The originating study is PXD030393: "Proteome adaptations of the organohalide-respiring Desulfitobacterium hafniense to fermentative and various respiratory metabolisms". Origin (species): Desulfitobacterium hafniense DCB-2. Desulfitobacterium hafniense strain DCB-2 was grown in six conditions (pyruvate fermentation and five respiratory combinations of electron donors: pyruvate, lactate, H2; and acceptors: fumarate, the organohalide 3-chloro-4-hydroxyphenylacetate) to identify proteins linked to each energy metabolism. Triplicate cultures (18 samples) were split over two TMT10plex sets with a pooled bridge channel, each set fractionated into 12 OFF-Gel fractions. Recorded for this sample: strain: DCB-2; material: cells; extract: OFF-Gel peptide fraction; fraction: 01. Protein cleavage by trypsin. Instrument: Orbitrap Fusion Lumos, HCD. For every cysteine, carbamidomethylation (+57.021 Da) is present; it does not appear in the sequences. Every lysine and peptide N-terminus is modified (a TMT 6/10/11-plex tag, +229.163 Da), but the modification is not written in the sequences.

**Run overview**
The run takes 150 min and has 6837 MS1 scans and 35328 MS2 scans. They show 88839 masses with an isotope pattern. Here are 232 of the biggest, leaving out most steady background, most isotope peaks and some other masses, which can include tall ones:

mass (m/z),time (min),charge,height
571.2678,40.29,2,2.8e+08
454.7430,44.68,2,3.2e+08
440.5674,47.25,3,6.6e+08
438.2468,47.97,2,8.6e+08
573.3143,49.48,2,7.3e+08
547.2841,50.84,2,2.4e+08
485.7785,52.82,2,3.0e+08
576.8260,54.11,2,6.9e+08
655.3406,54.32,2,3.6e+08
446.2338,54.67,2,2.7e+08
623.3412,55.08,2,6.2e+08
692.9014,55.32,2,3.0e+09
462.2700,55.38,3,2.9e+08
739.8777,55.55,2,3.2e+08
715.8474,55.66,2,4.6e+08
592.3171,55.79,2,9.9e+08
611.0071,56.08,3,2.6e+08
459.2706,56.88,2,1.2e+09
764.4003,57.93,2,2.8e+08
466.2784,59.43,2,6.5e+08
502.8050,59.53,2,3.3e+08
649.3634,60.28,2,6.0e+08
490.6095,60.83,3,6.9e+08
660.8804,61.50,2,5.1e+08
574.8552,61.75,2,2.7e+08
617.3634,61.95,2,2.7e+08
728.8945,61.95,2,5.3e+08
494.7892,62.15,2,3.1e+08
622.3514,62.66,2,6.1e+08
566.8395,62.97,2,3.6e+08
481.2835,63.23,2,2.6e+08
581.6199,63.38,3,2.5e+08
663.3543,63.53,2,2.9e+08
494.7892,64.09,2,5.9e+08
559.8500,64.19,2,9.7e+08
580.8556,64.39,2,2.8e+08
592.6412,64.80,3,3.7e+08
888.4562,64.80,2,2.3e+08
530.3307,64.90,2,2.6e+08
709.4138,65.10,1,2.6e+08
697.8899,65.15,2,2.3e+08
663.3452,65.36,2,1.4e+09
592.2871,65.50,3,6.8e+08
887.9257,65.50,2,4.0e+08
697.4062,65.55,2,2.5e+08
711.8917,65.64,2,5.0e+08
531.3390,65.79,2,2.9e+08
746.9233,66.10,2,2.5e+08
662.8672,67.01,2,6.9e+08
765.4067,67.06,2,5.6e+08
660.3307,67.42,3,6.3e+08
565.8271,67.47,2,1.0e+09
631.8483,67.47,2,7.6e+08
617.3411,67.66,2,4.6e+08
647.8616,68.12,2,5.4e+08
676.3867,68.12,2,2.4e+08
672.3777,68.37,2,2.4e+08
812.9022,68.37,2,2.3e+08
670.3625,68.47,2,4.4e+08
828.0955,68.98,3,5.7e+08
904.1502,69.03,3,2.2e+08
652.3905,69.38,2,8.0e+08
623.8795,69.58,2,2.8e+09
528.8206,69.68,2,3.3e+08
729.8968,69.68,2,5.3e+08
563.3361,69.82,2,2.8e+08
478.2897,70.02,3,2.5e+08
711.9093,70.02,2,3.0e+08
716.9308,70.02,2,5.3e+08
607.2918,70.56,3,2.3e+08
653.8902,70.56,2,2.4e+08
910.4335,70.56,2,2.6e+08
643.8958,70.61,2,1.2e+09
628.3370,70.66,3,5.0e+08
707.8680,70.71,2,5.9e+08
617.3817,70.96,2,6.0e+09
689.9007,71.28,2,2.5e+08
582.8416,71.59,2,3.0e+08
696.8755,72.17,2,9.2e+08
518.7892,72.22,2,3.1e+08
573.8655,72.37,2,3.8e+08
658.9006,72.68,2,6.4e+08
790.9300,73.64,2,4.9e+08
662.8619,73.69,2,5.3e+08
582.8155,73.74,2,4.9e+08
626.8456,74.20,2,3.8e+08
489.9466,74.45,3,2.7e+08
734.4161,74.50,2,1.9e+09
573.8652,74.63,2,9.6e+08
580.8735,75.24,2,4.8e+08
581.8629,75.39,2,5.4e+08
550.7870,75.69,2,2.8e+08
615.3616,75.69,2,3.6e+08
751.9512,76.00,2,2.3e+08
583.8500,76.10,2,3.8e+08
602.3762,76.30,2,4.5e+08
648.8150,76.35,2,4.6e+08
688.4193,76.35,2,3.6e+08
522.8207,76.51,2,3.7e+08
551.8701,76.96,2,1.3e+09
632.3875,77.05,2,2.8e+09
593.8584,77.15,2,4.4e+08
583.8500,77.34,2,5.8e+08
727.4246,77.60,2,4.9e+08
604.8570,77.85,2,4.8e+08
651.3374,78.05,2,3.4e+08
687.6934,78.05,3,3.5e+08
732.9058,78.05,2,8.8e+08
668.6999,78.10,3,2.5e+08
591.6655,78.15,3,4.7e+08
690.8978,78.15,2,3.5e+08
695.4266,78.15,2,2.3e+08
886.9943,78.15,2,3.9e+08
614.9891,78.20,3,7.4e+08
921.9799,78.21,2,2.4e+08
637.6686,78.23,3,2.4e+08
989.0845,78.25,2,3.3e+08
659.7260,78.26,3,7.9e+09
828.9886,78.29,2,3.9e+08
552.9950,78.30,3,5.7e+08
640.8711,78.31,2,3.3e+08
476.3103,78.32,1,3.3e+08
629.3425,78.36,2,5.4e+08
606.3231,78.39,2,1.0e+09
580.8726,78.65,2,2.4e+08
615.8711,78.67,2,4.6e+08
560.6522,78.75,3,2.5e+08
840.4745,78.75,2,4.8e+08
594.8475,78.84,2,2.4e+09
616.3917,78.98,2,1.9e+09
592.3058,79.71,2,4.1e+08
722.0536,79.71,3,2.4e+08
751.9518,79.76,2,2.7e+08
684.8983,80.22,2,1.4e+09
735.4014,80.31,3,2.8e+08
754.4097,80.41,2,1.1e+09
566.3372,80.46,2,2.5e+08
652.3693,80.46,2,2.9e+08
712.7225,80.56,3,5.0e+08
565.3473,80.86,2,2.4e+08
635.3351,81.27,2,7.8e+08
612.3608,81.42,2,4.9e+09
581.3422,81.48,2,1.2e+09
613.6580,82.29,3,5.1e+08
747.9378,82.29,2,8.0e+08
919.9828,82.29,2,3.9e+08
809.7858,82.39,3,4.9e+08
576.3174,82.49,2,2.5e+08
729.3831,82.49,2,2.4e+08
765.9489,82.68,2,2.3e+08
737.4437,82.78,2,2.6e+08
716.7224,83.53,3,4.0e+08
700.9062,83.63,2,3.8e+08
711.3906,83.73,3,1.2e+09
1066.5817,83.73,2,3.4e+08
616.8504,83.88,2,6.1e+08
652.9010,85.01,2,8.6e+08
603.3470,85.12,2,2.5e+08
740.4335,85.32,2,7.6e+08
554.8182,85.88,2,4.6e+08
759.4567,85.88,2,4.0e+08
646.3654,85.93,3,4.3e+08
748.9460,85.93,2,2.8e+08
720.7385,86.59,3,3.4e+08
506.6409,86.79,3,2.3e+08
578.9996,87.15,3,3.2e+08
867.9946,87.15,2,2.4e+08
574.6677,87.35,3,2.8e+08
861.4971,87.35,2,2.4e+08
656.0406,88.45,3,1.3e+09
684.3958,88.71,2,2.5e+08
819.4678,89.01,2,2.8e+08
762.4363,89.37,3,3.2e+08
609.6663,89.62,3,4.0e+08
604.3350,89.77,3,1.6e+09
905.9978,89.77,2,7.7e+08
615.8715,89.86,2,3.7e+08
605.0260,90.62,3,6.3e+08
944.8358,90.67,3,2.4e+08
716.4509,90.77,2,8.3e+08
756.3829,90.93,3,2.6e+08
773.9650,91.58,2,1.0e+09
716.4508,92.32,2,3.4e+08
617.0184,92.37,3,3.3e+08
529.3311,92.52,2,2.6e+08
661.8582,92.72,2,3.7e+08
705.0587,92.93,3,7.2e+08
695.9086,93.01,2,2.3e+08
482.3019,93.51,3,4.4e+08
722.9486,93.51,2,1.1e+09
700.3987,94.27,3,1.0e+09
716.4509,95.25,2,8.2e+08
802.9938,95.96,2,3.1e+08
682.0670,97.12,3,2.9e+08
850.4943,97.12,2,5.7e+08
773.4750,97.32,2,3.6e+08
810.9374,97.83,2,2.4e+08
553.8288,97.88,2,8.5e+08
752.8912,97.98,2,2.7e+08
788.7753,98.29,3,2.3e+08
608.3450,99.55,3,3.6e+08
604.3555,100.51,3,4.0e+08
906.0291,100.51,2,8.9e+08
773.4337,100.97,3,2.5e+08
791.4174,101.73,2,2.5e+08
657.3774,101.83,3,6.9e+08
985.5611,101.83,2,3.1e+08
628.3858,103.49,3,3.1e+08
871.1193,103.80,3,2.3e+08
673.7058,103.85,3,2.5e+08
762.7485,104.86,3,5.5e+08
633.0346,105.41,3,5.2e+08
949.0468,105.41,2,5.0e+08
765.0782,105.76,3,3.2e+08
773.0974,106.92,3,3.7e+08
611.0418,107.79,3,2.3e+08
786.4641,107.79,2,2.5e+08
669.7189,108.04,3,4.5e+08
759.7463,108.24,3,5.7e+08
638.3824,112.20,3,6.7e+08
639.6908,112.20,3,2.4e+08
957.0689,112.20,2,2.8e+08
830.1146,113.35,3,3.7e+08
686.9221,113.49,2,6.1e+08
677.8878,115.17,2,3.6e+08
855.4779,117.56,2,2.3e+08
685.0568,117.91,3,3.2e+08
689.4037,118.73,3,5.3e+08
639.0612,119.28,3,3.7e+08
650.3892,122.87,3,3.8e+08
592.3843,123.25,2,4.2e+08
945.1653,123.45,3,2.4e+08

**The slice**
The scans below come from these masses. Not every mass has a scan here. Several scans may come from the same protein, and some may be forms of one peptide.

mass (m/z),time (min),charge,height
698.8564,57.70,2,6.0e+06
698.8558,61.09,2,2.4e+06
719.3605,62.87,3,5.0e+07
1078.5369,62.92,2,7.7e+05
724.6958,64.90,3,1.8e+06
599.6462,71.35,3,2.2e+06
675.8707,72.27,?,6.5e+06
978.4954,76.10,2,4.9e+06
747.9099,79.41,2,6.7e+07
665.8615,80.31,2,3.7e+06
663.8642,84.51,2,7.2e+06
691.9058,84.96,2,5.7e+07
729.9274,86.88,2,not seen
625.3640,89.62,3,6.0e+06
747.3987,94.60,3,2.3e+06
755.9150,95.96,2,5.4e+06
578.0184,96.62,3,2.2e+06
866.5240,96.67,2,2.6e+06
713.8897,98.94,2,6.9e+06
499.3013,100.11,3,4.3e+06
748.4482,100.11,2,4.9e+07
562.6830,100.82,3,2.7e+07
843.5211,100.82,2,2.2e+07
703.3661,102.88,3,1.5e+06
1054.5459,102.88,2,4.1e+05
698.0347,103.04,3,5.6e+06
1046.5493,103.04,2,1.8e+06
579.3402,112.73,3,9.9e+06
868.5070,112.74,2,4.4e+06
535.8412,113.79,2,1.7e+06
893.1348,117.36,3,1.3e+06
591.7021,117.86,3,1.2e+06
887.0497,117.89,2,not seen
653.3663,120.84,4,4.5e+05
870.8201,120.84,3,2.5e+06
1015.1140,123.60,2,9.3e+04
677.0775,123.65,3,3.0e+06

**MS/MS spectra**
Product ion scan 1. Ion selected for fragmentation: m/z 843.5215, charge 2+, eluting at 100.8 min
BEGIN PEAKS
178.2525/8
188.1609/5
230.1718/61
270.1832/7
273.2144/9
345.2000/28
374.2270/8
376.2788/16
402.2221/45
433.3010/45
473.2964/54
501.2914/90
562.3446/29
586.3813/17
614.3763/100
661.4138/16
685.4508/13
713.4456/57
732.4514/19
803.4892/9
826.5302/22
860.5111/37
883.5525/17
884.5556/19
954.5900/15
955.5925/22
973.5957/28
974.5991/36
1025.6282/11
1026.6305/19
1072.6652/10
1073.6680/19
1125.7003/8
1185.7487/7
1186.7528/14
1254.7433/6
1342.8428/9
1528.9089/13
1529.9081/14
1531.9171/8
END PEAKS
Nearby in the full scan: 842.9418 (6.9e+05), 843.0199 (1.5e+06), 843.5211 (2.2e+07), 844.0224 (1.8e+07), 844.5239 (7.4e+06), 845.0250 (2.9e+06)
Plausible peptides:
1. DGVLVLGAAVEGK [high, 99%]
From: Alanine--tRNA ligase (alaS, Q24UT2)
Marked peaks:
230.1718: tag ion
270.1832: internal-GVL
345.2000: b1
374.2270: a2
376.2788: y1
402.2221: b2
433.3010: y2
473.2964: a3
501.2914: b3
562.3446: y3
586.3813: a4
614.3763: b4
661.4138: y4
685.4508: a5
713.4456: b5
732.4514: y5
803.4892: y6
826.5302: b6
860.5111: y7
883.5525: b7
884.5556: b7 iso1
954.5900: b8
955.5925: y8-H2O
973.5957: y8
1025.6282: b9
1072.6652: y9
1185.7487: y10

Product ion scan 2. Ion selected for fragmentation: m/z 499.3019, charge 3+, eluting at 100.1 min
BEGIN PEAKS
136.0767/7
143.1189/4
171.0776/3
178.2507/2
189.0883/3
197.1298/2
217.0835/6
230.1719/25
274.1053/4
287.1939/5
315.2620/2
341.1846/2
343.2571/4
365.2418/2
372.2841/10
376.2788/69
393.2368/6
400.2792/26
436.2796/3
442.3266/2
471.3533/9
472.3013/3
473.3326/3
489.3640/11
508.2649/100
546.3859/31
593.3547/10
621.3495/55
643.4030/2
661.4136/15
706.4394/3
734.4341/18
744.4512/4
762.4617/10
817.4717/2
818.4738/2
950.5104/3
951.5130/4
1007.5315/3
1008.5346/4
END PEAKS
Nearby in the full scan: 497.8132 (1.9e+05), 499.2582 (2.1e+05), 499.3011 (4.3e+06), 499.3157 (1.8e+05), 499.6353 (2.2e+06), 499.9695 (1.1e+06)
Plausible peptides:
1. YDILTDGLK [high, 99%]
From: DegT/DnrJ/EryC1/StrS aminotransferase (Dhaf_1037, B8FZM3)
Marked peaks:
136.0767: imm Y
189.0883: internal-TD-CO
217.0835: internal-TD
230.1719: tag ion
274.1053: internal-TDG
365.2418: a1
376.2788: y1
393.2368: b1
471.3533: y2-H2O
489.3640: y2
508.2649: b2
546.3859: y3
593.3547: a3
621.3495: b3
643.4030: y4-H2O
661.4136: y4
706.4394: a4
734.4341: b4
744.4512: y5-H2O
762.4617: y5
817.4717: b5-H2O
818.4738: b5-H2O iso1
950.5104: b6
951.5130: b6 iso1
1007.5315: b7

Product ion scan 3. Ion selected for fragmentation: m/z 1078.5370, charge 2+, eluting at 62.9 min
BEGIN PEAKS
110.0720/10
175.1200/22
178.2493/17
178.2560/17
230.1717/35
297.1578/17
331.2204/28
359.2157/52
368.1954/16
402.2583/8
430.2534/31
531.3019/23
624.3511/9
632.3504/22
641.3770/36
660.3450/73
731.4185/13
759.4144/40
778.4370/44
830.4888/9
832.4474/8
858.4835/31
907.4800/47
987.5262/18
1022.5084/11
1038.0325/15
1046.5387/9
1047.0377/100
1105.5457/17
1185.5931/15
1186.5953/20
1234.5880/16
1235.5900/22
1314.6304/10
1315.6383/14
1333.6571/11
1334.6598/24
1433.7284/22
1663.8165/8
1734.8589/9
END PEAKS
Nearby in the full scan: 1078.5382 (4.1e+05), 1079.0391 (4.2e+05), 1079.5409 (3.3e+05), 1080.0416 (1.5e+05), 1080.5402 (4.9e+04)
Plausible peptides:
1. EATEVVEM(ox)DEHPAQAVR [high, 99%]
From: Phosphate acyltransferase (plsX, B8FRS7)
Marked peaks:
110.0720: imm H
175.1200: y1
230.1717: tag ion
297.1578: internal-PAQ
331.2204: a1
359.2157: b1
368.1954: internal-PAQA
402.2583: a2
430.2534: b2
531.3019: b3
624.3511: y6-NH3
632.3504: a4
641.3770: y6
660.3450: b4
731.4185: a5
759.4144: b5
778.4370: y7
830.4888: a6
858.4835: b6
907.4800: y8
987.5262: b7
1022.5084: y9
1046.5387: prec-CH4SO++
1105.5457: y10-CH4SO
1185.5931: b9-CH4SO
1186.5953: b9-CH4SO iso1
1234.5880: y11-CH4SO
1235.5900: y11-CH4SO iso1
1314.6304: b10-CH4SO
1315.6383: b10-CH4SO iso1
1333.6571: y12-CH4SO

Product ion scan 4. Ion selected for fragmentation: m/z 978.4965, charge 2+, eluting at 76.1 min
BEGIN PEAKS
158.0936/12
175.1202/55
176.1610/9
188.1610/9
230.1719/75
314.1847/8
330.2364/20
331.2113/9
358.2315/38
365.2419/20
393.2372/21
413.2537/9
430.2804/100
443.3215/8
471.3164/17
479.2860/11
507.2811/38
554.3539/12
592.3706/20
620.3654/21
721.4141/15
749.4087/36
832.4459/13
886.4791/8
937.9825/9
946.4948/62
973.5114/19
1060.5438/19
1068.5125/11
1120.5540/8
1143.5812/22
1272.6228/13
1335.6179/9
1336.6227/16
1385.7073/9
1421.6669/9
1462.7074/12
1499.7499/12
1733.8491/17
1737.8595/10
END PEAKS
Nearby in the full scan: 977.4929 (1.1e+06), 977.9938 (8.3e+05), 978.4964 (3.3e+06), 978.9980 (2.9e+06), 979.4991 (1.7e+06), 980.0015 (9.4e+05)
Plausible peptides:
1. YNLEM(ox)SSNQVDVGVR [high, 99%]
From: FAD-dependent protein C-terminal domain-containing protein (Dhaf_1155, B8G0Z9)
Marked peaks:
158.0936: y1-NH3
175.1202: y1
230.1719: tag ion
314.1847: y3-NH3
331.2113: y3
365.2419: a1
393.2372: b1
413.2537: y4-NH3
430.2804: y4
479.2860: a2
507.2811: b2
592.3706: a3
620.3654: b3
721.4141: a4
749.4087: b4
832.4459: b5-CH4SO
886.4791: y8
946.4948: prec-CH4SO++
973.5114: y9
1060.5438: y10
1120.5540: b8-CH4SO
1143.5812: y11-CH4SO
1272.6228: y12-CH4SO
1336.6227: y12
1385.7073: y13-CH4SO
1462.7074: b11-CH4SO
1499.7499: y14-CH4SO

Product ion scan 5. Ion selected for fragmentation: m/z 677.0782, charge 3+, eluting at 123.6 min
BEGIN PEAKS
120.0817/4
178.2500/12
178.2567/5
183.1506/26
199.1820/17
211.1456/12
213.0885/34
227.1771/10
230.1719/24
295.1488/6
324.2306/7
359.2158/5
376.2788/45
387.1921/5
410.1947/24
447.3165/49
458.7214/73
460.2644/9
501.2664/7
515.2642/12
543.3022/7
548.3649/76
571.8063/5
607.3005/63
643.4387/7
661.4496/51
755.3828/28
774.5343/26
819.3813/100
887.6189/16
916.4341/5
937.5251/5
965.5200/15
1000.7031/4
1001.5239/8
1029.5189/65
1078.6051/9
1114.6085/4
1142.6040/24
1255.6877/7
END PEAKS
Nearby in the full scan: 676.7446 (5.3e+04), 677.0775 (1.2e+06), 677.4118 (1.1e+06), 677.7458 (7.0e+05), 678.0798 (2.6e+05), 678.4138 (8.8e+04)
Plausible peptides:
1. ETM(ox)PDPLIIILTAK [high, 99%]
From: Stage 0 sporulation protein A homolog (Dhaf_2193, B8FSL6)
Marked peaks:
183.1506: internal-PL-CO
199.1820: internal-LI-CO
211.1456: internal-PL
213.0885: internal-PD
227.1771: internal-LI
230.1719: tag ion
324.2306: internal-PLI
359.2158: b1
376.2788: y1
447.3165: y2
460.2644: b2
543.3022: b3-CH4SO
548.3649: y3
607.3005: b3
643.4387: y4-H2O
661.4496: y4
755.3828: b5-CH4SO
774.5343: y5
819.3813: b5
887.6189: y6
916.4341: b6
965.5200: b7-CH4SO
1000.7031: y7
1001.5239: a7
1029.5189: b7
1078.6051: b8-CH4SO
1114.6085: a8
1142.6040: b8
1255.6877: b9

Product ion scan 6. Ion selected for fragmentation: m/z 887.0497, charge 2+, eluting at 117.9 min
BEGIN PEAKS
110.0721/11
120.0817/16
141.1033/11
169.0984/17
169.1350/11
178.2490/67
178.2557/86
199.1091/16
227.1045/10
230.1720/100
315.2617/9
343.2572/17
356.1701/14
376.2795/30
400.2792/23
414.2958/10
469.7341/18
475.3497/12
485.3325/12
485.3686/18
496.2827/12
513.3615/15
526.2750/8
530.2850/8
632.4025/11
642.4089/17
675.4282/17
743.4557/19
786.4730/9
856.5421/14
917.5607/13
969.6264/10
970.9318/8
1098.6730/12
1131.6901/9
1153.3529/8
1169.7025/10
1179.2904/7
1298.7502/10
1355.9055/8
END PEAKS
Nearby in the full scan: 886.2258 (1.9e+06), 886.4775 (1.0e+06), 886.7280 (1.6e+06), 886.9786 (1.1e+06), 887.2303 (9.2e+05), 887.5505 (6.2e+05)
Plausible peptides:
1. LGIETILEAEVK [high, 99%]
From: HI0933 family protein (Dhaf_4030, B8FT24)
Marked peaks:
230.1720: tag ion
315.2617: a1
343.2572: b1
376.2795: y1
400.2792: b2
475.3497: y2
485.3686: a3
513.3615: b3
642.4089: b4
675.4282: y4
743.4557: b5
856.5421: b6
917.5607: y6
969.6264: b7
1098.6730: b8
1131.6901: y8
1169.7025: b9
1298.7502: b10

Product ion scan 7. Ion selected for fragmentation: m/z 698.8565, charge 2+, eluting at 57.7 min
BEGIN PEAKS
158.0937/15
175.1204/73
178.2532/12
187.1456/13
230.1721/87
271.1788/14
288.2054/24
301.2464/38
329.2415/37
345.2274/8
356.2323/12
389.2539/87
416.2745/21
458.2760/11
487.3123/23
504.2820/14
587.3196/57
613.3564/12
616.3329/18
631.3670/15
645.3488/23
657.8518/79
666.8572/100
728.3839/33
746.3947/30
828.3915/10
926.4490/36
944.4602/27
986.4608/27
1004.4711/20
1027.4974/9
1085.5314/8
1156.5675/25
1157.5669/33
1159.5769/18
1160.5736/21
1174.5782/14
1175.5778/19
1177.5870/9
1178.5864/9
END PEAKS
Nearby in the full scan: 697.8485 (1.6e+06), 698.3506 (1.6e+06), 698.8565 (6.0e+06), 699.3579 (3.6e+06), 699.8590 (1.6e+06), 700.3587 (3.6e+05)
Plausible peptides:
1. VSAQDM(diox)DTLR [fairly high, 90%]
From: Alanine--tRNA ligase (alaS, Q24UT2)
Marked peaks:
158.0937: y1-NH3
175.1204: y1
230.1721: tag ion
271.1788: y2-NH3
288.2054: y2
301.2464: a1
329.2415: b1
389.2539: y3
416.2745: b2
487.3123: b3
504.2820: y4

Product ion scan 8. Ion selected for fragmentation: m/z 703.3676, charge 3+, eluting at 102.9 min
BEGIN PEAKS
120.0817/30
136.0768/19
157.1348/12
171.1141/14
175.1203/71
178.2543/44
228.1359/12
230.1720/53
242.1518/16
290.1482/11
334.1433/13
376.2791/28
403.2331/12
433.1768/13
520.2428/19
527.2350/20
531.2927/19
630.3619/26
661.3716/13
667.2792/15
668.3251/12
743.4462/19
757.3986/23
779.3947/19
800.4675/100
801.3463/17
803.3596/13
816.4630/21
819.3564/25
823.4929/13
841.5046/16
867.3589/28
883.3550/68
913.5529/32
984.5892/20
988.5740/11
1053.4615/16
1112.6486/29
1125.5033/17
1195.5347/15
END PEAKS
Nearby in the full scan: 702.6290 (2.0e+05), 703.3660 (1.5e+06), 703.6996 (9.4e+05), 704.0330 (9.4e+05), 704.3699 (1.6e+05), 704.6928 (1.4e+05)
Plausible peptides:
1. CNM(diox)TDIGAAIGLVQLDR [fairly high, 90%]
From: DegT/DnrJ/EryC1/StrS aminotransferase (Dhaf_1037, B8FZM3)
Marked peaks:
171.1141: internal-IG
175.1203: y1
228.1359: internal-VQ
230.1720: tag ion
242.1518: internal-QL
290.1482: y2
403.2331: y3
531.2927: y4
630.3619: y5
667.2792: b3
743.4462: y6
800.4675: y7
883.3550: b5
913.5529: y8
984.5892: y9
1053.4615: b7
1112.6486: y11
1195.5347: b9

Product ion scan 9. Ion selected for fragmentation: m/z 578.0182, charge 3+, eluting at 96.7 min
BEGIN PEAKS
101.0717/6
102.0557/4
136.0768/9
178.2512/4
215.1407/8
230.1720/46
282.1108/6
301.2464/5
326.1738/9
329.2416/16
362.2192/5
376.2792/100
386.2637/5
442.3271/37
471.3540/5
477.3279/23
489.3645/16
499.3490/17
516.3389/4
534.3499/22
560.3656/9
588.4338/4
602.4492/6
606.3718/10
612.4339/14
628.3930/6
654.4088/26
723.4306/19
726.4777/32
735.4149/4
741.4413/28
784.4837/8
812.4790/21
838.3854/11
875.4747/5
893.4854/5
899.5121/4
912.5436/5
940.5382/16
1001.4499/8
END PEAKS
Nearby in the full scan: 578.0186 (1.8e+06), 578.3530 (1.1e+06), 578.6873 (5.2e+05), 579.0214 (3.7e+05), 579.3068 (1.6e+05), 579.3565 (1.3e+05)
Plausible peptides:
1. VGLLNIGTEETK [high, 99%]
From: Phosphate acyltransferase (plsX, B8FRS7)
Marked peaks:
102.0557: imm E
230.1720: tag ion
301.2464: a1
329.2416: b1
376.2792: y1
386.2637: b2
471.3540: a3
477.3279: y2
499.3490: b3
606.3718: y3
612.4339: b4
726.4777: b5
735.4149: y4
875.4747: y6-H2O
893.4854: y6

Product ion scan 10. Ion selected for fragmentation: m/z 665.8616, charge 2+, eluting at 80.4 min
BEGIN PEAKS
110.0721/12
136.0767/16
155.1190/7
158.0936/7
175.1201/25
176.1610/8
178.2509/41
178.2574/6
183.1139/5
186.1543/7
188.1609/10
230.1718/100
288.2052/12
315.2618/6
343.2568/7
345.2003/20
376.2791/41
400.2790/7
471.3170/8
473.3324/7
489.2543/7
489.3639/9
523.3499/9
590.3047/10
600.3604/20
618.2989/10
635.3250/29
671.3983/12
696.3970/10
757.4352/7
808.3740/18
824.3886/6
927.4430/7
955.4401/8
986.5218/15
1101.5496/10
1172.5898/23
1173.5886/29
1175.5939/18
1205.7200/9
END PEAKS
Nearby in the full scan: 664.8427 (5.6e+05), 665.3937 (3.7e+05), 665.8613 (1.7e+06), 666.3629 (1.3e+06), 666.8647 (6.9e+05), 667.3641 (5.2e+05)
Plausible peptides:
1. DGSEW(kyn)FK [fairly high, 90%]
From: FAD-dependent protein C-terminal domain-containing protein (Dhaf_1155, B8G0Z9)
Marked peaks:
230.1718: tag ion
345.2003: b1
376.2791: y1
489.2543: b3
523.3499: y2
590.3047: a4
618.2989: b4
696.3970: y3-NH3
808.3740: b5
927.4430: a6
955.4401: b6
986.5218: y6

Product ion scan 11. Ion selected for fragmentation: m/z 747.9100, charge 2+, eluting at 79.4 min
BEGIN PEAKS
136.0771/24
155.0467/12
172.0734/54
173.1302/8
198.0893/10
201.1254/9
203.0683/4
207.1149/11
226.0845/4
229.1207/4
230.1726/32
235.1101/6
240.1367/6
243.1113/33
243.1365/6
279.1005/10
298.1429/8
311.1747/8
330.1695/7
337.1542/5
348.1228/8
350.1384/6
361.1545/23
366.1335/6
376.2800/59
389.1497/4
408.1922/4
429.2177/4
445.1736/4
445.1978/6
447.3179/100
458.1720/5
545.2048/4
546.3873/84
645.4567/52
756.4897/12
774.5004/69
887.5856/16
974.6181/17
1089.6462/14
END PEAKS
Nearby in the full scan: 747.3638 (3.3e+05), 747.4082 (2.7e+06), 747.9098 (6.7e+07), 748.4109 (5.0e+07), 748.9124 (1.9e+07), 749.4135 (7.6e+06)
Plausible peptides: not identified

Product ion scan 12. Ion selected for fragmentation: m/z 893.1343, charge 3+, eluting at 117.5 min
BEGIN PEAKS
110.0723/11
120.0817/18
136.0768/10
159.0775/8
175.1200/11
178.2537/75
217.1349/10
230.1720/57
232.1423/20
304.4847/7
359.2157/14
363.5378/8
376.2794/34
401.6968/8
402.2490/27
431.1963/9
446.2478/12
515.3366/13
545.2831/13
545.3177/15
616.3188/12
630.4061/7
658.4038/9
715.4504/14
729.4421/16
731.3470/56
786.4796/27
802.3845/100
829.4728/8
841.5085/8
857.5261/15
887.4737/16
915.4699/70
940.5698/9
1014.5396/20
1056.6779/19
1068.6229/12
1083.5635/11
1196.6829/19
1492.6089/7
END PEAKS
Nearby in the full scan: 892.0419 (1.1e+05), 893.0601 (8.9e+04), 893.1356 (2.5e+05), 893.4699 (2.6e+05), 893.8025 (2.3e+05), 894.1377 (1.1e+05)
Plausible peptides:
1. EGEADALVSAGSTGAQM(ox)AASLLGLGR [high, 99%]
From: Phosphate acyltransferase (plsX, B8FRS7)
Marked peaks:
159.0775: internal-SA
175.1200: y1
230.1720: tag ion
232.1423: y2
359.2157: b1
402.2490: y4
515.3366: y5
545.2831: b3
616.3188: b4
715.4504: y7
731.3470: b5
802.3845: b6
857.5261: y9
887.4737: a7
915.4699: b7
940.5698: y10-CH4SO
1014.5396: b8
1068.6229: y11-CH4SO
1083.5635: b9-H2O
1196.6829: y13-CH4SO

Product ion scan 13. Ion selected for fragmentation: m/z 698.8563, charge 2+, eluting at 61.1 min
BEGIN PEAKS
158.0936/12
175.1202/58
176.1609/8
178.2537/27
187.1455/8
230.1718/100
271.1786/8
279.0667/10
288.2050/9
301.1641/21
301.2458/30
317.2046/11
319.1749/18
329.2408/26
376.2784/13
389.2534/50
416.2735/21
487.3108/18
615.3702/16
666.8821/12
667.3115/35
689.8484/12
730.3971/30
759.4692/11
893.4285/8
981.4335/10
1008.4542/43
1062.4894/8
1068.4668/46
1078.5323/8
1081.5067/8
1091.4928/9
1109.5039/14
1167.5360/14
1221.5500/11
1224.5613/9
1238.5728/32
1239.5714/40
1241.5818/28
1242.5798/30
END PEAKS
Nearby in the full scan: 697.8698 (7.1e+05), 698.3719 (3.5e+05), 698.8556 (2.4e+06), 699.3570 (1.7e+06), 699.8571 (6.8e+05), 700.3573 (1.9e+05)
The same precursor as scan 7, but 3 min later. The peaks in common include that scan's b1, b2, b3, y1, y2 and y3.
Plausible peptides:
1. VSAQDM(diox)DTLR [fairly high, 90%]
From: Alanine--tRNA ligase (alaS, Q24UT2)
Marked peaks:
158.0936: y1-NH3
175.1202: y1
230.1718: tag ion
271.1786: y2-NH3
279.0667: internal-DM(diox)
288.2050: y2
301.2458: a1
329.2408: b1
389.2534: y3
416.2735: b2
487.3108: b3
615.3702: b4
667.3115: y5
689.8484: prec-H2O++
730.3971: b5
893.4285: b6
981.4335: y8
1008.4542: b7
1068.4668: y9
1081.5067: a8
1091.4928: b8-H2O
1109.5039: b8

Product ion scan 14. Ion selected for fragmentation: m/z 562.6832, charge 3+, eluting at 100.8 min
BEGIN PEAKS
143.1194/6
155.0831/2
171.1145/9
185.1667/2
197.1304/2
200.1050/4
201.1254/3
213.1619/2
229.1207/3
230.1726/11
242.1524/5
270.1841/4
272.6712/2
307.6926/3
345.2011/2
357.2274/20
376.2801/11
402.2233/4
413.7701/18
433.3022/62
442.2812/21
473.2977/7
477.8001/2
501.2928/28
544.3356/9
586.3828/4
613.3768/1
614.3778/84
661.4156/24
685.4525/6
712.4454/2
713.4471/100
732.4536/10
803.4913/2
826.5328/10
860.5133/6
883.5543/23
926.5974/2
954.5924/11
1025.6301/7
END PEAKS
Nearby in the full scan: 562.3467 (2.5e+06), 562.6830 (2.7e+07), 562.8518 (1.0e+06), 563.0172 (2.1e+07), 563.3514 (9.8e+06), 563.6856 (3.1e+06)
The same neutral mass as scan 1, at another charge and at about the same time. The peaks in common include scan 1's b8, b9, y1, y2, y4, y5, y6 and y7.
Plausible peptides:
1. DGVLVLGAAVEGK [high, 99%]
From: Alanine--tRNA ligase (alaS, Q24UT2)
Marked peaks:
143.1194: internal-LG-CO
171.1145: internal-LG
185.1667: internal-VL-CO
200.1050: internal-GAA
201.1254: internal-VE-CO
213.1619: internal-VL
229.1207: internal-VE
230.1726: tag ion
242.1524: internal-LGA
270.1841: internal-GVL
272.6712: y3-H2O++
345.2011: b1
376.2801: y1
402.2233: b2
433.3022: y2
473.2977: a3
501.2928: b3
544.3356: y3-H2O
586.3828: a4
614.3778: b4
661.4156: y4
685.4525: a5
713.4471: b5
732.4536: y5
803.4913: y6
826.5328: b6
860.5133: y7
883.5543: b7
926.5974: a8
954.5924: b8
1025.6301: b9

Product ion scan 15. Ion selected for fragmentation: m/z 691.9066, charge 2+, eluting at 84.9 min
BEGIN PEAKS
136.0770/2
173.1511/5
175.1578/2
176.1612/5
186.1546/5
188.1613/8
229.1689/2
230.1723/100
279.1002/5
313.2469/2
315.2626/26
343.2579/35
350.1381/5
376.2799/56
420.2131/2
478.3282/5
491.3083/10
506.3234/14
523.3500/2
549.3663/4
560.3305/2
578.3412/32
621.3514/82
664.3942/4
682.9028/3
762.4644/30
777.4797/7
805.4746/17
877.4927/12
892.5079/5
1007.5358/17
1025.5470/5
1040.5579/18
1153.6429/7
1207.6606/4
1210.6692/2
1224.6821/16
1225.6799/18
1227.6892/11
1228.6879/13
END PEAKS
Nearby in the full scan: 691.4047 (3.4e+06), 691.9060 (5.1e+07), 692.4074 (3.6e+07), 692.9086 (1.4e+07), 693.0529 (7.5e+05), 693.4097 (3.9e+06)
Plausible peptides:
1. LYDAISDK [high, 99%]
From: DegT/DnrJ/EryC1/StrS aminotransferase (Dhaf_1037, B8FZM3)
Marked peaks:
136.0770: imm Y
230.1723: tag ion
279.1002: internal-YD
315.2626: a1
343.2579: b1
350.1381: internal-YDA
376.2799: y1
478.3282: a2
491.3083: y2
506.3234: b2
560.3305: y3-H2O
578.3412: y3
621.3514: b3
682.9028: prec-H2O++
762.4644: y5
777.4797: a5
805.4746: b5
877.4927: y6
892.5079: b6
1007.5358: b7
1040.5579: y7

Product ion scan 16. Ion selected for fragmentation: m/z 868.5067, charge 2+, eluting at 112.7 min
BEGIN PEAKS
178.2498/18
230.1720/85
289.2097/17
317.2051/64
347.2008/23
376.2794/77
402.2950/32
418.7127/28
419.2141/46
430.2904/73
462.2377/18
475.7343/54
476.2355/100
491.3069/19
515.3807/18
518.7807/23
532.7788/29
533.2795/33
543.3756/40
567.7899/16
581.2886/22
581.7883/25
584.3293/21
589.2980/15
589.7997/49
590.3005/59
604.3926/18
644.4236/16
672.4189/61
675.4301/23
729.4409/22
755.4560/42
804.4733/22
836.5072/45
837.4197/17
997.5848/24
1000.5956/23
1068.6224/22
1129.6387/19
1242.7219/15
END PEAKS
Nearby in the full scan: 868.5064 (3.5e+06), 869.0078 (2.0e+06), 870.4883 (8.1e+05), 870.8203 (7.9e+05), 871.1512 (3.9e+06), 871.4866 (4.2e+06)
Plausible peptides:
1. SIIEM(ox)IEALDK [high, 99%]
From: FAD-dependent protein C-terminal domain-containing protein (Dhaf_1155, B8G0Z9)
Marked peaks:
230.1720: tag ion
289.2097: a1
317.2051: b1
376.2794: y1
402.2950: a2
430.2904: b2
491.3069: y2
515.3807: a3
543.3756: b3
604.3926: y3
644.4236: a4
672.4189: b4
675.4301: y4
755.4560: b5-CH4SO
804.4733: y5
836.5072: prec-CH4SO++
997.5848: b7-CH4SO
1000.5956: y7-CH4SO
1068.6224: b8-CH4SO
1129.6387: y8-CH4SO
1242.7219: y9-CH4SO

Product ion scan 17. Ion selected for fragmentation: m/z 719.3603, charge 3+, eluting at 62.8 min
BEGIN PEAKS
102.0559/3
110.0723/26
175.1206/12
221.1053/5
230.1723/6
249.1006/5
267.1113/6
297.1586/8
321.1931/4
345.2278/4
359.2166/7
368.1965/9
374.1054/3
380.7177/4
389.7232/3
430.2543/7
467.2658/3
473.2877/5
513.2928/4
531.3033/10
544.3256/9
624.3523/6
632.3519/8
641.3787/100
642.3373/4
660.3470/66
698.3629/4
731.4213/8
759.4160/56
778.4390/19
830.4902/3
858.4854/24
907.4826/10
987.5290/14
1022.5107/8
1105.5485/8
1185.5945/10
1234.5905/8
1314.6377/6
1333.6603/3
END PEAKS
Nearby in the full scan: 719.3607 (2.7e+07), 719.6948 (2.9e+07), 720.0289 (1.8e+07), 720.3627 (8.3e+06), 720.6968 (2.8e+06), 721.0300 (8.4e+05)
The same neutral mass as scan 3, in a different charge state and at about the same time. Recurring here: that scan's b5, b6, b7, y1, y6, y7, y8 and y9.
Plausible peptides:
1. EATEVVEM(ox)DEHPAQAVR [high, 99%]
From: Phosphate acyltransferase (plsX, B8FRS7)
Marked peaks:
102.0559: imm E
110.0723: imm H
175.1206: y1
230.1723: tag ion
249.1006: internal-EH-H2O
267.1113: internal-EH
297.1586: internal-PAQ
321.1931: y6++
345.2278: y3
359.2166: b1
368.1965: internal-PAQA
389.7232: y7++
430.2543: b2
467.2658: internal-PAQAV
473.2877: y4
513.2928: b3-H2O
531.3033: b3
544.3256: y5
624.3523: y6-NH3
632.3519: a4
641.3787: y6
642.3373: b4-H2O
660.3470: b4
731.4213: a5
759.4160: b5
778.4390: y7
830.4902: a6
858.4854: b6
907.4826: y8
987.5290: b7
1022.5107: y9
1105.5485: y10-CH4SO
1185.5945: b9-CH4SO
1234.5905: y11-CH4SO
1314.6377: b10-CH4SO
1333.6603: y12-CH4SO

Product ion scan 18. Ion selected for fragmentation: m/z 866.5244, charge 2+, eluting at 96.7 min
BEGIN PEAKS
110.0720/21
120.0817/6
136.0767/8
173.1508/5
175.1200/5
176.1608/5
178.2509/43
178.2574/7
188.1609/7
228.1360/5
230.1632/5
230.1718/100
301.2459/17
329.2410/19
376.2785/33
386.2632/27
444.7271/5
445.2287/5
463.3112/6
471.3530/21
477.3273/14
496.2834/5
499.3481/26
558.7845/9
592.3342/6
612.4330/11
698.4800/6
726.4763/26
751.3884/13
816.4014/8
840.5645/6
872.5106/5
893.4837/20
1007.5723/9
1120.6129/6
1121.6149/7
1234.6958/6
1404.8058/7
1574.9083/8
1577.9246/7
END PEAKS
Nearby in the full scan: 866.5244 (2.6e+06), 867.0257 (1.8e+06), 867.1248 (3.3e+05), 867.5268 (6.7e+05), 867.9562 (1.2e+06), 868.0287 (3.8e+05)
The same neutral mass as scan 9, in a different charge state and at about the same time. Recurring here: that scan's b1, b2, b3, b4, b5, y1, y2 and y6.
Plausible peptides:
1. VGLLNIGTEETK [high, 99%]
From: Phosphate acyltransferase (plsX, B8FRS7)
Marked peaks:
230.1718: tag ion
301.2459: a1
329.2410: b1
376.2785: y1
386.2632: b2
471.3530: a3
477.3273: y2
499.3481: b3
612.4330: b4
698.4800: a5
726.4763: b5
893.4837: y6
1120.6129: y8
1121.6149: y8 iso1

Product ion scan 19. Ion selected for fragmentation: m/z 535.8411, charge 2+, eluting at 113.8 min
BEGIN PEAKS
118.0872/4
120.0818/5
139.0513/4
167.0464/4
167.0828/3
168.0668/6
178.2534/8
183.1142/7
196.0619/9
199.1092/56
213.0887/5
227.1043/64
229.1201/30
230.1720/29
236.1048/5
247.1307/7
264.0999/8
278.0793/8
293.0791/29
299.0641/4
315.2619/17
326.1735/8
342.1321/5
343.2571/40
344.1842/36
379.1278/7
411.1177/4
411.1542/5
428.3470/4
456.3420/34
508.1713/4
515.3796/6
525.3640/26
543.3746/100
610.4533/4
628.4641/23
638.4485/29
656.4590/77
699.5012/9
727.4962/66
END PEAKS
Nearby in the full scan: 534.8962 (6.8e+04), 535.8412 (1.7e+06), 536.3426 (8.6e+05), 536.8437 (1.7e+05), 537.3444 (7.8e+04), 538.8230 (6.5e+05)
Plausible peptides:
1. IISLAPEV [high, 99%]
From: Large ribosomal subunit protein uL14 (rplN, B8G1X6)
Marked peaks:
118.0872: y1
199.1092: internal-PE-CO
227.1043: internal-PE
229.1201: y2-H2O
230.1720: tag ion
247.1307: y2
315.2619: a1
326.1735: y3-H2O
343.2571: b1
344.1842: y3
428.3470: a2
456.3420: b2
515.3796: a3
525.3640: b3-H2O
543.3746: b3
628.4641: a4
638.4485: b4-H2O
656.4590: b4
699.5012: a5
727.4962: b5

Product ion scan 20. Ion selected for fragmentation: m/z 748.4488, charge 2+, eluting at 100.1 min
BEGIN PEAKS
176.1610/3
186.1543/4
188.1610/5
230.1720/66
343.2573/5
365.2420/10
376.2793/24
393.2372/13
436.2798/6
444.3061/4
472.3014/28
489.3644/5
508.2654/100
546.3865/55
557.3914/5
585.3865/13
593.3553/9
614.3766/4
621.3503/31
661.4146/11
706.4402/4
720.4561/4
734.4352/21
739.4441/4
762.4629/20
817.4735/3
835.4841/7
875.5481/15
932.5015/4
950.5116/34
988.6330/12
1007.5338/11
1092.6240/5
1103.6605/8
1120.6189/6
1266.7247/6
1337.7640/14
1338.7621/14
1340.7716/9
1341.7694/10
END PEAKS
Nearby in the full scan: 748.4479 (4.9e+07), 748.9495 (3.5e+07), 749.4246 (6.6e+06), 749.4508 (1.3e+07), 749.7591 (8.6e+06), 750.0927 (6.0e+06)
The same neutral mass as scan 2, at another charge and at about the same time. Recurring here: scan 2's b4, b6, b7, y1, y2, y3, y4 and y5.
Plausible peptides:
1. YDILTDGLK [high, 99%]
From: DegT/DnrJ/EryC1/StrS aminotransferase (Dhaf_1037, B8FZM3)
Marked peaks:
230.1720: tag ion
365.2420: a1
376.2793: y1
393.2372: b1
489.3644: y2
508.2654: b2
546.3865: y3
593.3553: a3
621.3503: b3
661.4146: y4
706.4402: a4
734.4352: b4
739.4441: prec-H2O++
762.4629: y5
817.4735: b5-H2O
835.4841: b5
875.5481: y6
932.5015: b6-H2O
950.5116: b6
988.6330: y7
1007.5338: b7
1092.6240: a8
1103.6605: y8
1120.6189: b8

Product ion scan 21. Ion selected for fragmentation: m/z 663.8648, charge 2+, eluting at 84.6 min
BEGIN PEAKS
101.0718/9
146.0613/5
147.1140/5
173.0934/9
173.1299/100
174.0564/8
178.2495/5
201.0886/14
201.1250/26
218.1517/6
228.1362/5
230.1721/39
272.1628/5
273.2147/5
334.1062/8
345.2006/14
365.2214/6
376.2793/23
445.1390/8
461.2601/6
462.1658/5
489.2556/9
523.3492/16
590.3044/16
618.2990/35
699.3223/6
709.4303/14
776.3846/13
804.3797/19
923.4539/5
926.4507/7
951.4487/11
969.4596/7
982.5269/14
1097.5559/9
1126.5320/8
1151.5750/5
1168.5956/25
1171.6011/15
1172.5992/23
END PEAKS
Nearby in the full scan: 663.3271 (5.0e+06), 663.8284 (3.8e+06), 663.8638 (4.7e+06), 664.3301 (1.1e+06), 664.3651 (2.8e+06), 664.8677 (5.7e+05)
Against scan 10, this peptide measures about 3.99 Da lighter. Shared peaks include scan 10's b1, b3, b4, y1 and y2. Moved by the same mass: scan 10's b5 to 804.3797, b6 to 951.4487, y6 to 982.5269.
Plausible peptides:
1. DGSEWFK [high, 99%]
From: FAD-dependent protein C-terminal domain-containing protein (Dhaf_1155, B8G0Z9)
Marked peaks:
230.1721: tag ion
345.2006: b1
376.2793: y1
461.2601: a3
489.2556: b3
523.3492: y2
590.3044: a4
618.2990: b4
709.4303: y3
776.3846: a5
804.3797: b5
923.4539: a6
951.4487: b6
982.5269: y6

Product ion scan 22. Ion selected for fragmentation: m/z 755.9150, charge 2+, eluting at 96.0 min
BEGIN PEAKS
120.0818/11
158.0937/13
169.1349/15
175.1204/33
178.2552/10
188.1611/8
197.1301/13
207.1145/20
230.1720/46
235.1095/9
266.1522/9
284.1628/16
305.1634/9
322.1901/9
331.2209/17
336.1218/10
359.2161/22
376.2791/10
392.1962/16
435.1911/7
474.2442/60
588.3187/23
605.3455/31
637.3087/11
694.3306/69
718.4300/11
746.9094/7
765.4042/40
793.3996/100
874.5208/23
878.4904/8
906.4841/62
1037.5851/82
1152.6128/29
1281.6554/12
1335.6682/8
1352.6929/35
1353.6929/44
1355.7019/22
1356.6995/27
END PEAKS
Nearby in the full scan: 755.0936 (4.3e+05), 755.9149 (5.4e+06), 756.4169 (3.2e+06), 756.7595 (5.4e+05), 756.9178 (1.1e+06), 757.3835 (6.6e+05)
Plausible peptides:
1. EDYGVIPVSFR [high, 99%]
From: Pyrroline-5-carboxylate reductase (proC, B8FUB4)
Marked peaks:
120.0818: imm F
158.0937: y1-NH3
169.1349: internal-PV-CO
175.1204: y1
197.1301: internal-PV
207.1145: internal-SF-CO
230.1720: tag ion
235.1095: internal-SF
266.1522: internal-PVS-H2O
284.1628: internal-PVS
305.1634: y2-NH3
322.1901: y2
331.2209: a1
336.1218: internal-DYG
359.2161: b1
392.1962: y3-NH3
435.1911: internal-DYGV
474.2442: b2
588.3187: y5-NH3
605.3455: y5
637.3087: b3
694.3306: b4
718.4300: y6
746.9094: prec-H2O++
765.4042: a5
793.3996: b5
874.5208: y8
878.4904: a6
906.4841: b6
1037.5851: y9
1152.6128: y10

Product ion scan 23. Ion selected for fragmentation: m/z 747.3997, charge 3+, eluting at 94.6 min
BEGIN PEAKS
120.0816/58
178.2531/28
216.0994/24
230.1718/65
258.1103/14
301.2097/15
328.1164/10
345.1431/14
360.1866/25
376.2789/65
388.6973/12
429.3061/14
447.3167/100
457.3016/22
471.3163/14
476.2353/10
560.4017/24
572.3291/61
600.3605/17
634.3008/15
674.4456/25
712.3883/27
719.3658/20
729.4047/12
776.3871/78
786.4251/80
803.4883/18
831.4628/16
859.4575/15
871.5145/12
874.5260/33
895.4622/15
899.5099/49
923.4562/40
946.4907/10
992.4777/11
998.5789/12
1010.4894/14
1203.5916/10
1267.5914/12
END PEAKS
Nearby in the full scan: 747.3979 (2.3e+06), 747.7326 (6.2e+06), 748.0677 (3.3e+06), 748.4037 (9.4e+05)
Plausible peptides:
1. AGVDM(ox)GFSQEVAENLAK [high, 99%]
From: Pyrroline-5-carboxylate reductase (proC, B8FUB4)
Marked peaks:
120.0816: imm F
216.0994: internal-SQ
230.1718: tag ion
258.1103: internal-QE
301.2097: b1
345.1431: internal-SQE
376.2789: y1
429.3061: a3
447.3167: y2
457.3016: b3
560.4017: y3
572.3291: b4
674.4456: y4
712.3883: b6-CH4SO
719.3658: b5
776.3871: b6
803.4883: y5
859.4575: b7-CH4SO
874.5260: y6
895.4622: a7
923.4562: b7
946.4907: b8-CH4SO
992.4777: b8-H2O
1010.4894: b8
1203.5916: b10-CH4SO
1267.5914: b10

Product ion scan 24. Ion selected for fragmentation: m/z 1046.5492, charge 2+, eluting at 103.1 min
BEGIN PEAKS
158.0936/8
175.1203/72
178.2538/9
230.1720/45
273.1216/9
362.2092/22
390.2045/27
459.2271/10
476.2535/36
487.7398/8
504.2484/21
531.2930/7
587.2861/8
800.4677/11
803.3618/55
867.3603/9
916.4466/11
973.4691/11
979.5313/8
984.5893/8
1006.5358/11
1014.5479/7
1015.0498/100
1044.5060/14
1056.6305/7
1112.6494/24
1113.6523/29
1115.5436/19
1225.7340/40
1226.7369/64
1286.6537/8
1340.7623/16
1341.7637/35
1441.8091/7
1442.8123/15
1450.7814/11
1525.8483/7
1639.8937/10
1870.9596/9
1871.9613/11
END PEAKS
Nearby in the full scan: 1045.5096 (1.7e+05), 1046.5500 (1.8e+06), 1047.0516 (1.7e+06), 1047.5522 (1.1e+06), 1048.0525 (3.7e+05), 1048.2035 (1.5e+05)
Compared with scan 8, this peptide measures about 16.00 Da lighter. Shared peaks include scan 8's y1, y4, y7, y9 and y11. Moved by the same mass: scan 8's b5 to 867.3603.
Plausible peptides:
1. CNM(ox)TDIGAAIGLVQLDR [high, 99%]
From: DegT/DnrJ/EryC1/StrS aminotransferase (Dhaf_1037, B8FZM3)
Marked peaks:
158.0936: y1-NH3
175.1203: y1
230.1720: tag ion
273.1216: y2-NH3
362.2092: a1
390.2045: b1
476.2535: a2
504.2484: b2
531.2930: y4
587.2861: b3-CH4SO
800.4677: y7
803.3618: b5-CH4SO
867.3603: b5
916.4466: b6-CH4SO
973.4691: b7-CH4SO
984.5893: y9
1014.5479: prec-CH4SO++
1044.5060: b8-CH4SO
1112.6494: y11
1113.6523: y11 iso1
1115.5436: b9-CH4SO
1225.7340: y12
1340.7623: y13
1441.8091: y14

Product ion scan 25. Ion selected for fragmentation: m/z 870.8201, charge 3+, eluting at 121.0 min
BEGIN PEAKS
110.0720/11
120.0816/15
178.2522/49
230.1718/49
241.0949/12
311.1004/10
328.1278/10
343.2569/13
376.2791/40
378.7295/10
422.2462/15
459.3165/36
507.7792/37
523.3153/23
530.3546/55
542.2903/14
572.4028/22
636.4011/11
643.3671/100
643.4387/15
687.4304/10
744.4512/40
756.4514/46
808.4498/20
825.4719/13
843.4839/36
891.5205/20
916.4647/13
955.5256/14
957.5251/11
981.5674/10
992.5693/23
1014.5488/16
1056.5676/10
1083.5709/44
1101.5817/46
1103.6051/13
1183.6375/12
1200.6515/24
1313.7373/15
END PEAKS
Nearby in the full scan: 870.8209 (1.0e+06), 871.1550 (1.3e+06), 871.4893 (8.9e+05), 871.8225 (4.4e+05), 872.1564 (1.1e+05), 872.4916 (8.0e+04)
Plausible peptides:
1. LANDLSNGSVLLQTFGDIM(ox)K [high, 99%]
From: FAD-dependent protein C-terminal domain-containing protein (Dhaf_1155, B8G0Z9)
Marked peaks:
120.0816: imm F
230.1718: tag ion
343.2569: b1
376.2791: y1
459.3165: y2-CH4SO
523.3153: y2
572.4028: y3-CH4SO
636.4011: y3
643.3671: b4
687.4304: y4-CH4SO
744.4512: y5-CH4SO
756.4514: b5
808.4498: y5
825.4719: b6-H2O
843.4839: b6
891.5205: y6-CH4SO
955.5256: y6
957.5251: b7
992.5693: y7-CH4SO
1014.5488: b8
1056.5676: y7
1083.5709: b9-H2O
1101.5817: b9
1200.6515: b10
1313.7373: b11

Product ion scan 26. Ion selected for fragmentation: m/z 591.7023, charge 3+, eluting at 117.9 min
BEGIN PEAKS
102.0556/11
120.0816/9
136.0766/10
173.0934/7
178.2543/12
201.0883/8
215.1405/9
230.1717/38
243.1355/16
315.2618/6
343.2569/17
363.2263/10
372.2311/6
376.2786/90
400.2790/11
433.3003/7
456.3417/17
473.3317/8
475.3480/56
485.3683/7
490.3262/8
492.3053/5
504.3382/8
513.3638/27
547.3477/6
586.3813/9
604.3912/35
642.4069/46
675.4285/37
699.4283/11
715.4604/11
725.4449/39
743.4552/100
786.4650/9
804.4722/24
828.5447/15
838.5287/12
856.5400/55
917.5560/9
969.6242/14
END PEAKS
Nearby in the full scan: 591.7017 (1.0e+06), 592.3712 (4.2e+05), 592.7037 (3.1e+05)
Same neutral mass as scan 6, in a different charge state and at about the same time. Recurring here: that scan's b4, b5, b6, b7, y1, y2, y4 and y6.
Plausible peptides:
1. LGIETILEAEVK [high, 99%]
From: HI0933 family protein (Dhaf_4030, B8FT24)
Marked peaks:
102.0556: imm E
173.0934: internal-EA-CO
201.0883: internal-EA
215.1405: internal-TI
230.1717: tag ion
243.1355: internal-IE
315.2618: a1
343.2569: b1
376.2786: y1
400.2790: b2
475.3480: y2
485.3683: a3
513.3638: b3
586.3813: y3-H2O
604.3912: y3
642.4069: b4
675.4285: y4
715.4604: a5
725.4449: b5-H2O
743.4552: b5
786.4650: y5-H2O
804.4722: y5
828.5447: a6
838.5287: b6-H2O
856.5400: b6
917.5560: y6
969.6242: b7

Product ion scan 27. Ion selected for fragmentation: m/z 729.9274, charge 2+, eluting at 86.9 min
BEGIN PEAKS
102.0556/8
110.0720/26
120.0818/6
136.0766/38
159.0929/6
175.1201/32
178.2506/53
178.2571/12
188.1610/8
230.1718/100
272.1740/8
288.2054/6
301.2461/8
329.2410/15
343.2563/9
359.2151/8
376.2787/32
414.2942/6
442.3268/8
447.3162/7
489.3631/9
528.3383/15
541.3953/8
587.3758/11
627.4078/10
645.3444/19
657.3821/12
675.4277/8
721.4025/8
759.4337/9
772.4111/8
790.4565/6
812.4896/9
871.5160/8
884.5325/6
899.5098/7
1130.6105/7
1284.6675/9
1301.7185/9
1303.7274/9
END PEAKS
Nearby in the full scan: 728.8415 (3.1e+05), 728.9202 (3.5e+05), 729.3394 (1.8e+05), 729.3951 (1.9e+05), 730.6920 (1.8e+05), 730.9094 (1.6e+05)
Plausible peptides:
1. VLVVEDEASIR [high, 99%]
From: Stage 0 sporulation protein A homolog (Dhaf_2193, B8FSL6)
Marked peaks:
102.0556: imm E
175.1201: y1
230.1718: tag ion
288.2054: y2
301.2461: a1
329.2410: b1
442.3268: b2
541.3953: b3
884.5325: b6
1130.6105: y10

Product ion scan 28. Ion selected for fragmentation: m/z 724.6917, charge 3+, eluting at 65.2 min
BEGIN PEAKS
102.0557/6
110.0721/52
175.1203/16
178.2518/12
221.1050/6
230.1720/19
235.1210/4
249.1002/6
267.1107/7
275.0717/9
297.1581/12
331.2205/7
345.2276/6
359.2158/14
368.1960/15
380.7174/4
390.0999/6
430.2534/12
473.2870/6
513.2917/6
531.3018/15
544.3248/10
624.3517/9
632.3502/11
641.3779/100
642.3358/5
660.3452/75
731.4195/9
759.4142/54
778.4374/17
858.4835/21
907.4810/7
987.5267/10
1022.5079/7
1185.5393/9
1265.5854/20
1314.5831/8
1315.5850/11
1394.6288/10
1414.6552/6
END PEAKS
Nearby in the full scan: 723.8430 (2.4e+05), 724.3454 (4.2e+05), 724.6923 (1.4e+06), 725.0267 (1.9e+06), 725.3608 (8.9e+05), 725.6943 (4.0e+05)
Relative to scan 3, the neutral mass is about 15.99 Da heavier. Shared peaks include scan 3's b5, b6, b7, y1, y6, y7, y8 and y9.
Plausible peptides:
1. EATEVVEM(diox)DEHPAQAVR [fairly high, 90%]
From: Phosphate acyltransferase (plsX, B8FRS7)
Marked peaks:
102.0557: imm E
110.0721: imm H
175.1203: y1
230.1720: tag ion
235.1210: internal-HP
249.1002: internal-EH-H2O
267.1107: internal-EH
297.1581: internal-PAQ
331.2205: a1
345.2276: y3
359.2158: b1
368.1960: internal-PAQA
430.2534: b2
473.2870: y4
513.2917: b3-H2O
531.3018: b3
544.3248: y5
624.3517: y6-NH3
632.3502: a4
641.3779: y6
642.3358: b4-H2O
660.3452: b4
731.4195: a5
759.4142: b5
778.4374: y7
858.4835: b6
907.4810: y8
987.5267: b7
1022.5079: y9
1185.5393: y10
1265.5854: b9
1314.5831: y11
1315.5850: y11 iso1
1394.6288: b10

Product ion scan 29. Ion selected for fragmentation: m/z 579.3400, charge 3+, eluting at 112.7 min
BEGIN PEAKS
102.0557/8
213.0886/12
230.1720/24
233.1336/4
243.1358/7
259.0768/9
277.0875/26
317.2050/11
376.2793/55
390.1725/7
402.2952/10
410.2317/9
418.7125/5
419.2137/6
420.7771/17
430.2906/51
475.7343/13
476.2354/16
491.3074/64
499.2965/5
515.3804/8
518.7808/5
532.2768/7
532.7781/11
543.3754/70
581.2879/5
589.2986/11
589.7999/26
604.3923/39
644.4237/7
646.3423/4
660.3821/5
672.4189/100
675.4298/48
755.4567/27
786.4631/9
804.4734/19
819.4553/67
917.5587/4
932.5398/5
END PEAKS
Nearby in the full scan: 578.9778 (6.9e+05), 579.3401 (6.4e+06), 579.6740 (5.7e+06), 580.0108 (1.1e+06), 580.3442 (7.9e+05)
The same neutral mass as scan 16, in a different charge state and at about the same time. Shared peaks include scan 16's b2, b3, b4, y1, y2, y3, y4 and y5.
Plausible peptides:
1. SIIEM(ox)IEALDK [high, 99%]
From: FAD-dependent protein C-terminal domain-containing protein (Dhaf_1155, B8G0Z9)
Marked peaks:
102.0557: imm E
230.1720: tag ion
243.1358: internal-IE
259.0768: internal-EM(ox)-H2O
277.0875: internal-EM(ox)
317.2050: b1
376.2793: y1
390.1725: internal-IEM(ox)
402.2952: a2
430.2906: b2
491.3074: y2
515.3804: a3
543.3754: b3
604.3923: y3
644.4237: a4
672.4189: b4
675.4298: y4
755.4567: b5-CH4SO
786.4631: y5-H2O
804.4734: y5
819.4553: b5
917.5587: y6
932.5398: b6

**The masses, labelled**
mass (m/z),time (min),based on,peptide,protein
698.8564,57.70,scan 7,VSAQDM(diox)DTLR,alaS
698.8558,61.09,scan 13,VSAQDM(diox)DTLR,alaS
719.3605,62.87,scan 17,EATEVVEM(ox)DEHPAQAVR,plsX
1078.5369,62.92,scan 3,EATEVVEM(ox)DEHPAQAVR,plsX
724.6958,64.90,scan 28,EATEVVEM(diox)DEHPAQAVR,plsX
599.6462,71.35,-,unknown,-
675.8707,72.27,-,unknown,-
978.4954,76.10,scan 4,YNLEM(ox)SSNQVDVGVR,FAD-dependent protein C-terminal domain-containing protein (B8G0Z9)
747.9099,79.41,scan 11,unknown,-
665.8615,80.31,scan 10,DGSEW(kyn)FK,FAD-dependent protein C-terminal domain-containing protein (B8G0Z9)
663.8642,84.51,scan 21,DGSEWFK,FAD-dependent protein C-terminal domain-containing protein (B8G0Z9)
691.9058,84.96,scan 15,LYDAISDK,DegT/DnrJ/EryC1/StrS aminotransferase (B8FZM3)
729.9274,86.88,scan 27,VLVVEDEASIR,Stage 0 sporulation protein A homolog (B8FSL6)
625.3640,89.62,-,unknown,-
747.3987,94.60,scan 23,AGVDM(ox)GFSQEVAENLAK,proC
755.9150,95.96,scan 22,EDYGVIPVSFR,proC
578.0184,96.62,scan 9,VGLLNIGTEETK,plsX
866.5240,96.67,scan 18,VGLLNIGTEETK,plsX
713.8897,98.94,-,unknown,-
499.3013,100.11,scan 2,YDILTDGLK,DegT/DnrJ/EryC1/StrS aminotransferase (B8FZM3)
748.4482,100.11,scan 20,YDILTDGLK,DegT/DnrJ/EryC1/StrS aminotransferase (B8FZM3)
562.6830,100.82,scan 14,DGVLVLGAAVEGK,alaS
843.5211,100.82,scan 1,DGVLVLGAAVEGK,alaS
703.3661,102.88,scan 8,CNM(diox)TDIGAAIGLVQLDR,DegT/DnrJ/EryC1/StrS aminotransferase (B8FZM3)
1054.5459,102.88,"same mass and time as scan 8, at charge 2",CNM(diox)TDIGAAIGLVQLDR,DegT/DnrJ/EryC1/StrS aminotransferase (B8FZM3)
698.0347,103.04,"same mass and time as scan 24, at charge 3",CNM(ox)TDIGAAIGLVQLDR,DegT/DnrJ/EryC1/StrS aminotransferase (B8FZM3)
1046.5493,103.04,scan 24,CNM(ox)TDIGAAIGLVQLDR,DegT/DnrJ/EryC1/StrS aminotransferase (B8FZM3)
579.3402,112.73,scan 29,SIIEM(ox)IEALDK,FAD-dependent protein C-terminal domain-containing protein (B8G0Z9)
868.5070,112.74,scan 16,SIIEM(ox)IEALDK,FAD-dependent protein C-terminal domain-containing protein (B8G0Z9)
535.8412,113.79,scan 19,IISLAPEV,rplN
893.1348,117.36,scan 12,EGEADALVSAGSTGAQM(ox)AASLLGLGR,plsX
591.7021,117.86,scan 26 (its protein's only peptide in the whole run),LGIETILEAEVK,HI0933 family protein (B8FT24) (rests on one peptide)
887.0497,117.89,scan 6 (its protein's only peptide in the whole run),LGIETILEAEVK,HI0933 family protein (B8FT24) (rests on one peptide)
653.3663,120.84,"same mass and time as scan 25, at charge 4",LANDLSNGSVLLQTFGDIM(ox)K,FAD-dependent protein C-terminal domain-containing protein (B8G0Z9)
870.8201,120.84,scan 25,LANDLSNGSVLLQTFGDIM(ox)K,FAD-dependent protein C-terminal domain-containing protein (B8G0Z9)
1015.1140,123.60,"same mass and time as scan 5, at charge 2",ETM(ox)PDPLIIILTAK,Stage 0 sporulation protein A homolog (B8FSL6)
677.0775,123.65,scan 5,ETM(ox)PDPLIIILTAK,Stage 0 sporulation protein A homolog (B8FSL6)

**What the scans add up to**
- Scans 1, 7, 13 and 14: 2 peptides of Alanine--tRNA ligase (alaS, Q24UT2). These scans cover residues 777-786 and 798-810 of its 875 residues.
- Scans 2, 8, 15, 20 and 24: 3 peptides of DegT/DnrJ/EryC1/StrS aminotransferase (Dhaf_1037, B8FZM3). These scans cover residues 115-122 and 233-258 of its 389 residues.
- Scans 3, 9, 12, 17, 18 and 28: 3 peptides of Phosphate acyltransferase (plsX, B8FRS7). These scans cover residues 58-74, 90-115 and 173-184 of its 334 residues.
- Scans 4, 10, 16, 21, 25 and 29: 4 peptides of FAD-dependent protein C-terminal domain-containing protein (Dhaf_1155, B8G0Z9). These scans cover residues 222-228, 234-248, 342-361 and 398-408 of its 477 residues.
- Scans 5 and 27: 2 peptides of Stage 0 sporulation protein A homolog (Dhaf_2193, B8FSL6). These scans cover residues 8-18 and 73-86 of its 237 residues.
- Scans 22 and 23: 2 peptides of Pyrroline-5-carboxylate reductase (proC, B8FUB4). These scans cover residues 44-54 and 184-200 of its 267 residues.